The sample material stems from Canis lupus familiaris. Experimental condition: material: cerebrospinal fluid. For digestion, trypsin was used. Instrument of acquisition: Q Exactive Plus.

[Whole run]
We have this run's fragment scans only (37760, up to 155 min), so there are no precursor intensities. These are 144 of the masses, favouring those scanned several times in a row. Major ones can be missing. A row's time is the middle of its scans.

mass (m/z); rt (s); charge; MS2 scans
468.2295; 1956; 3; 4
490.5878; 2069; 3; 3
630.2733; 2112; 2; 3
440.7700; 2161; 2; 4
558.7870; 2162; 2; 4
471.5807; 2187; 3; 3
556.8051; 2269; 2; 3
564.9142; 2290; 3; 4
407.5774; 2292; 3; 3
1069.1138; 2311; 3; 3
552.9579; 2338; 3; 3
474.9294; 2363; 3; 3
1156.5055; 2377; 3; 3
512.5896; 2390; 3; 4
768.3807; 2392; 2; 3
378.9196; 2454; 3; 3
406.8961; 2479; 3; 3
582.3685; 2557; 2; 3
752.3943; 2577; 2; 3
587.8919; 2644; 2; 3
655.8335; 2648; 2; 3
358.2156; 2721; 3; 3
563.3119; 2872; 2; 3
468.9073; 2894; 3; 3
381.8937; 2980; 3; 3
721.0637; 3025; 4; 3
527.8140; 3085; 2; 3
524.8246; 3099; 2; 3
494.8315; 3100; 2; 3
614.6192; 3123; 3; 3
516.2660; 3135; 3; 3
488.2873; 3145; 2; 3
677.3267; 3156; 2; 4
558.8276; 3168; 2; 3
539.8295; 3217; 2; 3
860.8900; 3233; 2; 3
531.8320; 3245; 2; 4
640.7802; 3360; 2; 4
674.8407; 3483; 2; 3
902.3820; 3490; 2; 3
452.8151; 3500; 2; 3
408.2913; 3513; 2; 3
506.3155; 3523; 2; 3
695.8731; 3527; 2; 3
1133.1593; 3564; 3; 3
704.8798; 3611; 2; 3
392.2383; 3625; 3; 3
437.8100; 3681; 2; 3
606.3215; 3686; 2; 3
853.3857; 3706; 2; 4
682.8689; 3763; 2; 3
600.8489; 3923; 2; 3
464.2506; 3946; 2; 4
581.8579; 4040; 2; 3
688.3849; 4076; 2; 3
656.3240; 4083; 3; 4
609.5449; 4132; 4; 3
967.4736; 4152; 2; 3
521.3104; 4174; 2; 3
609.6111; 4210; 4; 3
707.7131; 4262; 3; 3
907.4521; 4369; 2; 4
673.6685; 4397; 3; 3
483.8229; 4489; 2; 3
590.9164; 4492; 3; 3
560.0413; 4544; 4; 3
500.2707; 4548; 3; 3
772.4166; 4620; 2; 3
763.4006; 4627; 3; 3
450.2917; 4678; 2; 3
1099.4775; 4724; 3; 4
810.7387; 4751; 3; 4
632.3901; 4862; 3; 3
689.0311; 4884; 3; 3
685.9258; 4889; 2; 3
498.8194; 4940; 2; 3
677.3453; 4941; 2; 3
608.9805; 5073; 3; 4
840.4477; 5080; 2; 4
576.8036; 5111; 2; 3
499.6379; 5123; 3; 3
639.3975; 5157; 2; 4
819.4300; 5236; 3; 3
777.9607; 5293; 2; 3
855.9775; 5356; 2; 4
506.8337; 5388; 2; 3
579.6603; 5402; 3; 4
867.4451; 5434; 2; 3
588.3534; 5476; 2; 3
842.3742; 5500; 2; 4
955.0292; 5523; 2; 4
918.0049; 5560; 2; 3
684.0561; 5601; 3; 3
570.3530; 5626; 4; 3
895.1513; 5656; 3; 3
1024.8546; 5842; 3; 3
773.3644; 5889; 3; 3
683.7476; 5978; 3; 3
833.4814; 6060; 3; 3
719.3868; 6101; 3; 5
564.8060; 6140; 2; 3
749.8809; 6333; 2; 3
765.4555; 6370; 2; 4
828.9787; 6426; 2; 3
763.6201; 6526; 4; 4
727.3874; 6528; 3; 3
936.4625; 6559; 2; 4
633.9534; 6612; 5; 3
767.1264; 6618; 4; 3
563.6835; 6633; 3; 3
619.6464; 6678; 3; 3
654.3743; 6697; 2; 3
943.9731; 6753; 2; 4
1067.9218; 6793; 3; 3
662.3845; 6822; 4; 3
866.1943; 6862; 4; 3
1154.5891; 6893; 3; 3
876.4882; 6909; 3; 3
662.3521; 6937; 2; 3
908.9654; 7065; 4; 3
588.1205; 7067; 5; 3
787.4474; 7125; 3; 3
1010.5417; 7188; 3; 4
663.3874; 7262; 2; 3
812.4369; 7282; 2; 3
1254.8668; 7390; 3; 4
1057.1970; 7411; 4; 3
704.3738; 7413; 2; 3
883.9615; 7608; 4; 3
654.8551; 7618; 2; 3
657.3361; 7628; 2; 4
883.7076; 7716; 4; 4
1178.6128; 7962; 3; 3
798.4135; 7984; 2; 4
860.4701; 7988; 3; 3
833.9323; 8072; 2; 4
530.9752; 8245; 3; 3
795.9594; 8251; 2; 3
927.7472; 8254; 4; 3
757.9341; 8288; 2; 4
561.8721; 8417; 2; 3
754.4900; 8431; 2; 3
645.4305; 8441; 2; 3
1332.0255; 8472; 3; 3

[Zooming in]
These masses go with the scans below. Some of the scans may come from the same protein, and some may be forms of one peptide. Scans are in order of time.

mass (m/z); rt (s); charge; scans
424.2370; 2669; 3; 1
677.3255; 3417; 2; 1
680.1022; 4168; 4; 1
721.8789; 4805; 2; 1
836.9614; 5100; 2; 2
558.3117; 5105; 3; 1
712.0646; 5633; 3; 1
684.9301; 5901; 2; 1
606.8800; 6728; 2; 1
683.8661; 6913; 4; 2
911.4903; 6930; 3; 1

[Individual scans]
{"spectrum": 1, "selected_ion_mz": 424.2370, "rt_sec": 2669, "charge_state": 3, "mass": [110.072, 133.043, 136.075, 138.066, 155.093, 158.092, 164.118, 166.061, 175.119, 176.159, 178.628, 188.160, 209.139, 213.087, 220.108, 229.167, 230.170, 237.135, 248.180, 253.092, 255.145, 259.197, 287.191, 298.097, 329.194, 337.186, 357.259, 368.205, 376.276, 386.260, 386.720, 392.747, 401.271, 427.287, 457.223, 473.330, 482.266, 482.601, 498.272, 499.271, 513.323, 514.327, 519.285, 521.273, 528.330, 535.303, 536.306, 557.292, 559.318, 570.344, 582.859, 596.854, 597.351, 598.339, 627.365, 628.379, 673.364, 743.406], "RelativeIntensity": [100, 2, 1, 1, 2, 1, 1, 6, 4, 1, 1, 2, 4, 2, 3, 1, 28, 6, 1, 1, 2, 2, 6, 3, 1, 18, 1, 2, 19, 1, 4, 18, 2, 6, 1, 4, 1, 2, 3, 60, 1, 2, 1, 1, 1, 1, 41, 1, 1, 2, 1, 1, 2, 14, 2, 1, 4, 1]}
Assignment: (tmt)-GPDVHC(cam)K(tmt)
Match confidence: 99%
From: Coagulation factor XII (F12, A0A8I3NR05)
Assignments: 376.276 = y_1 +K(tmt); 536.306 = y_2 +C(cam); 673.364 = y_3 +H; 337.186 = y_3++; 386.720 = y_4++ +V; 287.191 = b_1 +(tmt)-G; 499.271 = b_3 +PD; 598.339 = b_4 +V; 368.205 = b_5++ +H; 259.197 = a_1; 570.344 = a_4; 209.139 = int(VH-CO); 213.087 = int(PD); 237.135 = int(VH); 298.097 = int(HC(cam)); 110.072 = immonium H; 133.043 = immonium C(cam); 230.170 = whole tag

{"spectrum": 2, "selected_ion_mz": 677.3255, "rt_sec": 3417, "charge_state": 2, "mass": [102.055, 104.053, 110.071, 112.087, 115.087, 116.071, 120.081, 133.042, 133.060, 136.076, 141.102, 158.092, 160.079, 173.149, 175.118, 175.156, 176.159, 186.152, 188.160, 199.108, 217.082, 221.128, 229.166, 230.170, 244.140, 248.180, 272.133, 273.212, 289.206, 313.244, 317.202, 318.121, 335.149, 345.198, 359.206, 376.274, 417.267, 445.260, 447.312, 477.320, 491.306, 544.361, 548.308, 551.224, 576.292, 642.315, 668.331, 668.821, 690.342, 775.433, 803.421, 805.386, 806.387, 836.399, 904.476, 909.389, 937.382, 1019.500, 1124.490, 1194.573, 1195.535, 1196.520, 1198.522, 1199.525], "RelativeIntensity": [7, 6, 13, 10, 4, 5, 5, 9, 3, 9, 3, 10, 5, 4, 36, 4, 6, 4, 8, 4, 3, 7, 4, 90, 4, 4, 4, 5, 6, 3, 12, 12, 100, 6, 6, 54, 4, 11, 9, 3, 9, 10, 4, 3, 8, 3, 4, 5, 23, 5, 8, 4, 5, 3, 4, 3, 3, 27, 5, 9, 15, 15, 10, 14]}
Assignment: (tmt)-SQMNITDC(cam)R
Match confidence: 99%
From: Rac family small GTPase 1 (LOC475395, A0A8C0MFN1)
Assignments: 175.118 = y_1 +R; 335.149 = y_2 +C(cam); 551.224 = y_4 +TD; 909.389 = y_7 +MNI; 317.202 = b_1 +(tmt)-S; 445.260 = b_2 +Q; 576.292 = b_3 +M; 690.342 = b_4 +N; 803.421 = b_5 +I; 904.476 = b_6 +T; 1019.500 = b_7 +D; 158.092 = y_1-NH3; 318.121 = y_2-NH3; 289.206 = a_1; 417.267 = a_2; 548.308 = a_3; 775.433 = a_5; 217.082 = int(TD); 104.053 = immonium M; 112.087 = immonium R-NH3; 133.042 = immonium C(cam); 230.170 = whole tag

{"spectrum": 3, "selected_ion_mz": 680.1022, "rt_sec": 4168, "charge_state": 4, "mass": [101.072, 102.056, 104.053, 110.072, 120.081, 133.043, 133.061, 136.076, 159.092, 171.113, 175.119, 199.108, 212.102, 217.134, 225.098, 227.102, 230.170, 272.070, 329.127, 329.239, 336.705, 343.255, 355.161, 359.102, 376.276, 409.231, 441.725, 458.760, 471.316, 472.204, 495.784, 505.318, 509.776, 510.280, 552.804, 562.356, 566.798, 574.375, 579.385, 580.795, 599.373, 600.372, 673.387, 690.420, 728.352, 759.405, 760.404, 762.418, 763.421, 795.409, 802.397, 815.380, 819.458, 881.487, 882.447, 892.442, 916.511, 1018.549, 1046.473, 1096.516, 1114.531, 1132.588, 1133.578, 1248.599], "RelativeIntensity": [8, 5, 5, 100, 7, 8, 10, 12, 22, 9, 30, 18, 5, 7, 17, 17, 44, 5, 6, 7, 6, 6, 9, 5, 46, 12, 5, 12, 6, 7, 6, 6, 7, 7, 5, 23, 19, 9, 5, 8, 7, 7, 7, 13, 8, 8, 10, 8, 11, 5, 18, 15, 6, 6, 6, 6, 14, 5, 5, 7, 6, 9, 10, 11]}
Assignment: (tmt)-VLHAC(cam)AHNPTGTDPTPEQWK(tmt)
Match confidence: 99%
From: Aspartate aminotransferase (A0A8C0RP01)
Assignments: 376.276 = y_1 +K(tmt); 562.356 = y_2 +W; 690.420 = y_3 +Q; 819.458 = y_4 +E; 916.511 = y_5 +P; 458.760 = y_5++; 329.239 = b_1 +(tmt)-V; 579.385 = b_3 +LH; 881.487 = b_6 +AC(cam)A; 1018.549 = b_7 +H; 509.776 = b_7++; 1132.588 = b_8 +N; 566.798 = b_8++; 802.397 = b_13++; 673.387 = y_3-NH3; 892.442 = b_15-H2O++; 171.113 = int(PT-CO); 199.108 = int(PT); 212.102 = int(NP); 227.102 = int(PE); 355.161 = int(PEQ); 472.204 = int(PTGTD); 101.072 = immonium Q; 102.056 = immonium E; 110.072 = immonium H; 133.043 = immonium C(cam); 159.092 = immonium W; 230.170 = whole tag; 510.280 = b_7++ isotope

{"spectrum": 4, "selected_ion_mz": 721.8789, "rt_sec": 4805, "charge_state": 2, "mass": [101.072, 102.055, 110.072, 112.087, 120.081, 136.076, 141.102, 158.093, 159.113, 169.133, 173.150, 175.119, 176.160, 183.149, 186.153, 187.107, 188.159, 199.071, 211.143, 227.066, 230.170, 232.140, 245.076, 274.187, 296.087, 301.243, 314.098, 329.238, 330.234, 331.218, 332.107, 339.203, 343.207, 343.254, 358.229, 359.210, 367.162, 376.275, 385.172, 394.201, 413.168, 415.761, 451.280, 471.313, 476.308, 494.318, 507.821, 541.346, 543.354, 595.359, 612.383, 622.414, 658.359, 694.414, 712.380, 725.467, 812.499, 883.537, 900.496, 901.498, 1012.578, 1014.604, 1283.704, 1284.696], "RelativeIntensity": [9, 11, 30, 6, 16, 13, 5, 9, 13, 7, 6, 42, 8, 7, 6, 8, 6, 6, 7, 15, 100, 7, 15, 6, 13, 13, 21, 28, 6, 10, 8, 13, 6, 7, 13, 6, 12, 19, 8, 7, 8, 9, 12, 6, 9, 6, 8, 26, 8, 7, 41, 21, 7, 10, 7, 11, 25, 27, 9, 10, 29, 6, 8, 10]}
Assignment: EDSVEASLPLQVR
Match confidence: 99%
From: Chromogranin-A (A0A8C0LS36)
Assignments: 175.119 = y_1 +R; 274.187 = y_2 +V; 612.383 = y_5 +PLQ; 725.467 = y_6 +L; 812.499 = y_7 +S; 883.537 = y_8 +A; 1012.578 = y_9 +E; 245.076 = b_2 +ED; 332.107 = b_3 +S; 158.093 = y_1-NH3; 595.359 = y_5-NH3; 227.066 = b_2-H2O; 314.098 = b_3-H2O; 413.168 = b_4-H2O; 102.055 = a_1; 339.203 = int(PLQ); 101.072 = immonium Q; 112.087 = immonium R-NH3

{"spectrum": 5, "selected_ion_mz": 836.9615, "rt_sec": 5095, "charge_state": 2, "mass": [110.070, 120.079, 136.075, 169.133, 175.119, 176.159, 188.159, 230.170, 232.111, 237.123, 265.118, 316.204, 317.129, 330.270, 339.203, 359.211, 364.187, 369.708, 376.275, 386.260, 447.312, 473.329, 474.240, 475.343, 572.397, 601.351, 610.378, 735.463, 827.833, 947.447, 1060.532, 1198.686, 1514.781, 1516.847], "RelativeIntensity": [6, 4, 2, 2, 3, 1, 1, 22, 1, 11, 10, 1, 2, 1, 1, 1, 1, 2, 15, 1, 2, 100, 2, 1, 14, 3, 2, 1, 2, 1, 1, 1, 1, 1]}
Assignment: (tmt)-EDSVEASLPLQVR selected as M+1
Match confidence: 80%
From: Chromogranin-A (A0A8C0LS36), if the peptide is right
Assignments: 175.119 = y_1 +R; 1198.686 = y_11; 359.211 = b_1 +(tmt)-E; 474.240 = b_2 +D; 947.447 = b_7; 1060.532 = b_8 +L; 230.170 = whole tag

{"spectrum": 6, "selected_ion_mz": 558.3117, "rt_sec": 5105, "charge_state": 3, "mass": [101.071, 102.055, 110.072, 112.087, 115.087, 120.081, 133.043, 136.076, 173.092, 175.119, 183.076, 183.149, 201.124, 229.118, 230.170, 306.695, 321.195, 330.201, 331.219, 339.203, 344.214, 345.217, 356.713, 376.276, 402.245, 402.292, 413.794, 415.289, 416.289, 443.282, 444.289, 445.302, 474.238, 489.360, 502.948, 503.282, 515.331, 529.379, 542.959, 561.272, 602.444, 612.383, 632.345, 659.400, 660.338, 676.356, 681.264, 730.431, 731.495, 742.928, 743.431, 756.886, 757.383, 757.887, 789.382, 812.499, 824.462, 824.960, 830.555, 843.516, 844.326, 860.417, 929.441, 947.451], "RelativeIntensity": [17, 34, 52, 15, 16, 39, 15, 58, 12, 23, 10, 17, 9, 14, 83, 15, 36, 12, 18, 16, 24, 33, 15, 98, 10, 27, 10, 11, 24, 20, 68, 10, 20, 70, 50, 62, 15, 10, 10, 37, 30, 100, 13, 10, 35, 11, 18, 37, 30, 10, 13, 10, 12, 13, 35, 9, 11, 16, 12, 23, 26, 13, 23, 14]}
Assignment: (tmt)-EDSVEASLPLQVR selected as M+1
Match confidence: 99%
From: Chromogranin-A (A0A8C0LS36)
Assignments: 175.119 = y_1 +R; 402.245 = y_3 +QV; 515.331 = y_4 +L; 612.383 = y_5 +P; 306.695 = y_5++; 812.499 = y_7 +SL; 474.238 = b_2 +(tmt)-ED; 561.272 = b_3 +S; 660.338 = b_4 +V; 789.382 = b_5 +E; 860.417 = b_6 +A; 947.451 = b_7 +S; 929.441 = b_7-H2O; 331.219 = a_1; 632.345 = a_4; 339.203 = int(PLQ); 101.071 = immonium Q; 102.055 = immonium E; 112.087 = immonium R-NH3; 230.170 = whole tag

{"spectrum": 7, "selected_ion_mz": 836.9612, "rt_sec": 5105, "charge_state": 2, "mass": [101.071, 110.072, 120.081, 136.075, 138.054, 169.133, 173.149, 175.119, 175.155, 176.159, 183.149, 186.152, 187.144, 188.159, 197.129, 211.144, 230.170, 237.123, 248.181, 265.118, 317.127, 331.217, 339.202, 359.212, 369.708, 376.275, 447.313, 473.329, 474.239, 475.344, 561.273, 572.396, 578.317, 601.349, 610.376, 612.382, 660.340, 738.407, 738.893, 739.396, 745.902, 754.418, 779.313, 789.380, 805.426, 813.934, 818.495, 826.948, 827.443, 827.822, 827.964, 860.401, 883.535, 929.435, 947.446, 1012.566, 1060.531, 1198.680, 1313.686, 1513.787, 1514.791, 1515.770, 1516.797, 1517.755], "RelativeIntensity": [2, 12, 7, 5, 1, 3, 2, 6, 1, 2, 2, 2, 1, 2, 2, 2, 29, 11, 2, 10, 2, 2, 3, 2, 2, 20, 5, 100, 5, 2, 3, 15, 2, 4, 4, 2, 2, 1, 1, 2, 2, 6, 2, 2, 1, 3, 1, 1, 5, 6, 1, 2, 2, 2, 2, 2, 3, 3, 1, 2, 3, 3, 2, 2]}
Assignment: (tmt)-EDSVEASLPLQVR selected as M+1
Match confidence: 90%
From: Chromogranin-A (A0A8C0LS36)
Assignments: 175.119 = y_1 +R; 612.382 = y_5; 883.535 = y_8 +ASL; 1012.566 = y_9 +E; 1198.680 = y_11 +SV; 359.212 = b_1 +(tmt)-E; 474.239 = b_2 +D; 561.273 = b_3 +S; 660.340 = b_4 +V; 789.380 = b_5 +E; 947.446 = b_7 +AS; 1060.531 = b_8 +L; 929.435 = b_7-H2O; 331.217 = a_1; 827.443 = prec-H2O++; 101.071 = immonium Q; 230.170 = whole tag

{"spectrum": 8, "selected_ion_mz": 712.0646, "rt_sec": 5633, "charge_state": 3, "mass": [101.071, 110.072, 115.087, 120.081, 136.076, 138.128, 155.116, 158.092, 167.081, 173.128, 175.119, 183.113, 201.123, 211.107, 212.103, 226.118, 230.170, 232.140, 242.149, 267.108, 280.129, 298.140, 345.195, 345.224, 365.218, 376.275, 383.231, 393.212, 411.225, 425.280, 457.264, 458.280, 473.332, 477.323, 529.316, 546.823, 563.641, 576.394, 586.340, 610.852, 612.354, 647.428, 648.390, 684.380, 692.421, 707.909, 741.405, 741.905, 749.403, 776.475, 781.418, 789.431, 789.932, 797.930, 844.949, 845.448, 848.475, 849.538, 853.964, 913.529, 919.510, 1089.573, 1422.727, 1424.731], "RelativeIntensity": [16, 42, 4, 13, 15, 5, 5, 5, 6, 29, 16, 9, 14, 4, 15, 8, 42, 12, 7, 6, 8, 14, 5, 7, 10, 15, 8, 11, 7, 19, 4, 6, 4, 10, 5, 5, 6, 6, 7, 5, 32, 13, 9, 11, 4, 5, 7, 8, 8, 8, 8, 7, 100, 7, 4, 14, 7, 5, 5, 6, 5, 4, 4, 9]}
Assignment: (tmt)-NLEYVATSIHEAVTK(tmt) selected as M+1
Match confidence: 90%
From: Aspartate aminotransferase (A0A8C0RP01)
Assignments: 376.275 = y_1 +K(tmt); 477.323 = y_2 +T; 576.394 = y_3 +V; 647.428 = y_4 +A; 776.475 = y_5 +E; 913.529 = y_6 +H; 457.264 = y_6++; 586.340 = b_3 +(tmt)-NLE; 749.403 = b_4 +Y; 848.475 = b_5 +V; 919.510 = b_6 +A; 1089.573 = b_8-H2O; 110.072 = immonium H; 136.076 = immonium Y; 230.170 = whole tag

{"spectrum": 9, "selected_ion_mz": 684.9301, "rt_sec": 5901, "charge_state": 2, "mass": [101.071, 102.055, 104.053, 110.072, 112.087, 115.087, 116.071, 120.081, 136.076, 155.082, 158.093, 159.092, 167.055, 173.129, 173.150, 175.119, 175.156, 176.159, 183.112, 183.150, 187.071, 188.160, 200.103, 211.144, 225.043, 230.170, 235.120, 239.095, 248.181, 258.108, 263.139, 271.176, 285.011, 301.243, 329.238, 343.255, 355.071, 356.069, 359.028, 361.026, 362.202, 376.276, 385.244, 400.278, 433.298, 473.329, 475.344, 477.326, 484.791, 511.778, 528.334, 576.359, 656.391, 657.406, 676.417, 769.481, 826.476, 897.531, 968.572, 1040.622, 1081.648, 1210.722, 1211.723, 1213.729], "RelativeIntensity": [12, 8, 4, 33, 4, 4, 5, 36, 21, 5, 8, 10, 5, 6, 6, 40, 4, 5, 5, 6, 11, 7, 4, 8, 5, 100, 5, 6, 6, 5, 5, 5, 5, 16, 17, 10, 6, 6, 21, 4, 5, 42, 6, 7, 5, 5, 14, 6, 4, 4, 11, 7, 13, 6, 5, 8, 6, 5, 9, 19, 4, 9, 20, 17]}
Assignment: (tmt)-VAQQLQALLR
Match confidence: 99%
From: Chromogranin-A (A0A8C0LS36)
Assignments: 175.119 = y_1 +R; 1040.622 = y_9; 329.238 = b_1 +(tmt)-V; 400.278 = b_2 +A; 528.334 = b_3 +Q; 656.391 = b_4 +Q; 769.481 = b_5 +L; 897.531 = b_6 +Q; 968.572 = b_7 +A; 1081.648 = b_8 +L; 158.093 = y_1-NH3; 271.176 = y_2-NH3; 301.243 = a_1; 676.417 = prec-NH3++; 101.071 = immonium Q; 112.087 = immonium R-NH3; 230.170 = whole tag

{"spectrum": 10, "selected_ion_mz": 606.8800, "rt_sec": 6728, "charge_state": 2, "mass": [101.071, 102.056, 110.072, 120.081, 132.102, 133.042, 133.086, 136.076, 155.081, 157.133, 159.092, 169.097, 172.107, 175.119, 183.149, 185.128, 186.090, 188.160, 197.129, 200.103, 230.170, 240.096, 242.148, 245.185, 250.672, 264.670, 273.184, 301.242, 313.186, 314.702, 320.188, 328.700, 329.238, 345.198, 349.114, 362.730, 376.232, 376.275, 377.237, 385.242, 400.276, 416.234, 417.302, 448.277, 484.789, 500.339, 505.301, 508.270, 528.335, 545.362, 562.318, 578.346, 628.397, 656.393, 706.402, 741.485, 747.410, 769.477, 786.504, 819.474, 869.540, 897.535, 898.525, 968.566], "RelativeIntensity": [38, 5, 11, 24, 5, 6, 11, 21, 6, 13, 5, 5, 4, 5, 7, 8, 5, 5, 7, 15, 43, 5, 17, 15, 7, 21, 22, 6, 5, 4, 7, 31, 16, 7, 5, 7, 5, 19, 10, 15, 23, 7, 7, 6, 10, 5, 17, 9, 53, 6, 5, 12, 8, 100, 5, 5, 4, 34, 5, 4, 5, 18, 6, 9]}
Relative to scan 9, this peptide measures about 156.10 Da lighter. The peaks in common include that scan's b_1, b_2, b_3, b_4, b_5, b_6 and b_7.
Assignment: (tmt)-VAQQLQALL
Match confidence: 99%
From: Chromogranin-A (A0A8C0LS36)
Assignments: 132.102 = y_1 +L; 245.185 = y_2 +L; 329.238 = b_1 +(tmt)-V; 400.276 = b_2 +A; 528.335 = b_3 +Q; 656.393 = b_4 +Q; 769.477 = b_5 +L; 897.535 = b_6 +Q; 968.566 = b_7 +A; 301.242 = a_1; 500.339 = a_3; 628.397 = a_4; 741.485 = a_5; 869.540 = a_6; 313.186 = int(LQA); 101.071 = immonium Q; 230.170 = whole tag

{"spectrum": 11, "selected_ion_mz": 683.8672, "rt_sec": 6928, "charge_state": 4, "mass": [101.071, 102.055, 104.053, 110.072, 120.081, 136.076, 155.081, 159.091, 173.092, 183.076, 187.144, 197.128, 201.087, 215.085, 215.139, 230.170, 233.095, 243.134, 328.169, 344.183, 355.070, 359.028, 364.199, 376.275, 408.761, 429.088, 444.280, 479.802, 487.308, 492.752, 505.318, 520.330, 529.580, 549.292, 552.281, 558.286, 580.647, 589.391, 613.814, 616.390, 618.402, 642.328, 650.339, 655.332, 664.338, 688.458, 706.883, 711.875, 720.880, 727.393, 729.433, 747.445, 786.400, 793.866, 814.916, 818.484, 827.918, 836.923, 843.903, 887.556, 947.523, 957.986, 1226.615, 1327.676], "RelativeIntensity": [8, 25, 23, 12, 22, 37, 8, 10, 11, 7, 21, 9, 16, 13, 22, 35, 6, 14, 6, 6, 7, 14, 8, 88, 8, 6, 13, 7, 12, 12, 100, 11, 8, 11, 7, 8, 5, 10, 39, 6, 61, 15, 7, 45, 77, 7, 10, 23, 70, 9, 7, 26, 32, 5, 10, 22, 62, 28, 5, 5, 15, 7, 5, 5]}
Assignment: (tmt)-RPEDQELETLMTIEAELEK(tmt)
Match confidence: 99%
From: Chromogranin-A (A0A8C0LS36)
Assignments: 376.275 = y_1 +K(tmt); 505.318 = y_2 +E; 618.402 = y_3 +L; 747.445 = y_4 +E; 818.484 = y_5 +A; 947.523 = y_6 +E; 727.393 = b_4; 364.199 = b_4++; 492.752 = b_6++ +QE; 549.292 = b_7++ +L; 1226.615 = b_8 +E; 613.814 = b_8++; 1327.676 = b_9 +T; 664.338 = b_9++; 720.880 = b_10++ +L; 786.400 = b_11++ +M; 836.923 = b_12++ +T; 957.986 = b_14++ +IE; 487.308 = y_2-H2O; 729.433 = y_4-H2O; 655.332 = b_9-H2O++; 711.875 = b_10-H2O++; 827.918 = b_12-H2O++; 173.092 = int(EA-CO); 183.076 = int(EA-H2O); 187.144 = int(TL-CO); 197.128 = int(TL-H2O); 201.087 = int(EA); 215.085 = int(MT-H2O); 215.139 = int(TL); 233.095 = int(MT); 243.134 = int(EL); 344.183 = int(LET); 101.071 = immonium Q; 102.055 = immonium E; 104.053 = immonium M; 230.170 = whole tag

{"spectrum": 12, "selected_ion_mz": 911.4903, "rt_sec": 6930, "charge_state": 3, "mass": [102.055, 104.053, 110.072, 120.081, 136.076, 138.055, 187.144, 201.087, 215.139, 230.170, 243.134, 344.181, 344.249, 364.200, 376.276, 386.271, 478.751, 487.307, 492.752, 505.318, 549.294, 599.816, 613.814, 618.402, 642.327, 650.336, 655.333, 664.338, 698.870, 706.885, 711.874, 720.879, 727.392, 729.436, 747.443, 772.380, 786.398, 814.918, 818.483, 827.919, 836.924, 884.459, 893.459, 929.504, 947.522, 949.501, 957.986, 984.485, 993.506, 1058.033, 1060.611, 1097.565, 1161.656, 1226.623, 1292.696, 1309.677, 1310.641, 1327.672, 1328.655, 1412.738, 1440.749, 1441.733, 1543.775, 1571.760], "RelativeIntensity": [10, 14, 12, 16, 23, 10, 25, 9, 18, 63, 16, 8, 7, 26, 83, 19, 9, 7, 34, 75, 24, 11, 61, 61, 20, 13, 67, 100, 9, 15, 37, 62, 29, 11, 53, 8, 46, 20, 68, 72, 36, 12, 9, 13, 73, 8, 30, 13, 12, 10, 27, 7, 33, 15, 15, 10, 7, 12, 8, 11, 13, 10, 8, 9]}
Same neutral mass as scan 11, at another charge and at about the same time. Recurring here: that scan's b_12++, b_14++, y_1, y_2, y_3, y_4, y_5 and y_6.
Assignment: (tmt)-RPEDQELETLMTIEAELEK(tmt)
Match confidence: 99%
From: Chromogranin-A (A0A8C0LS36)
Assignments: 376.276 = y_1 +K(tmt); 505.318 = y_2 +E; 618.402 = y_3 +L; 747.443 = y_4 +E; 818.483 = y_5 +A; 947.522 = y_6 +E; 1060.611 = y_7 +I; 1161.656 = y_8 +T; 1292.696 = y_9 +M; 386.271 = b_1 +(tmt)-R; 727.392 = b_4 +PED; 364.200 = b_4++; 492.752 = b_6++ +QE; 549.294 = b_7++ +L; 1226.623 = b_8 +E; 613.814 = b_8++; 1327.672 = b_9 +T; 664.338 = b_9++; 1440.749 = b_10 +L; 720.879 = b_10++; 786.398 = b_11++ +M; 836.924 = b_12++ +T; 893.459 = b_13++ +I; 957.986 = b_14++ +E; 993.506 = b_15++ +A; 1058.033 = b_16++ +E; 487.307 = y_2-H2O; 729.436 = y_4-H2O; 1310.641 = b_9-NH3; 655.333 = b_9-H2O++; 711.874 = b_10-H2O++; 827.919 = b_12-H2O++; 884.459 = b_13-H2O++; 187.144 = int(TL-CO); 201.087 = int(EA); 215.139 = int(TL); 243.134 = int(EL); 344.181 = int(LET); 102.055 = immonium E; 104.053 = immonium M; 230.170 = whole tag

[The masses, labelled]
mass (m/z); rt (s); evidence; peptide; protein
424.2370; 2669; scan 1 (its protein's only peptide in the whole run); (tmt)-GPDVHC(cam)K(tmt); F12 (rests on one peptide)
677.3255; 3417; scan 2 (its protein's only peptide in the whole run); (tmt)-SQMNITDC(cam)R; Rac family small GTPase 1 (A0A8C0MFN1) (rests on one peptide)
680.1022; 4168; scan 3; (tmt)-VLHAC(cam)AHNPTGTDPTPEQWK(tmt); Aspartate aminotransferase (A0A8C0RP01)
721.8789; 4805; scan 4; EDSVEASLPLQVR; Chromogranin-A (A0A8C0LS36)
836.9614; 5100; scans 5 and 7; (tmt)-EDSVEASLPLQVR selected as M+1; Chromogranin-A (A0A8C0LS36)
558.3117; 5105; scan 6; (tmt)-EDSVEASLPLQVR selected as M+1; Chromogranin-A (A0A8C0LS36)
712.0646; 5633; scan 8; (tmt)-NLEYVATSIHEAVTK(tmt) selected as M+1; Aspartate aminotransferase (A0A8C0RP01)
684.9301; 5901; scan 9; (tmt)-VAQQLQALLR; Chromogranin-A (A0A8C0LS36)
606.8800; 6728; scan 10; (tmt)-VAQQLQALL; Chromogranin-A (A0A8C0LS36)
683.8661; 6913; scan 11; (tmt)-RPEDQELETLMTIEAELEK(tmt); Chromogranin-A (A0A8C0LS36)
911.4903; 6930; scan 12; (tmt)-RPEDQELETLMTIEAELEK(tmt); Chromogranin-A (A0A8C0LS36)

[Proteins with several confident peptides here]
- Scans 3 and 8: 2 peptides of Aspartate aminotransferase (A0A8C0RP01). These scans cover residues 383-402 and 592-606 of its 608 residues.
- Scans 4, 6, 7, 9, 10, 11 and 12: 4 peptides of Chromogranin-A (A0A8C0LS36). These scans cover residues 705-717 and 733-761 of its 762 residues. Scan 5 may belong here too.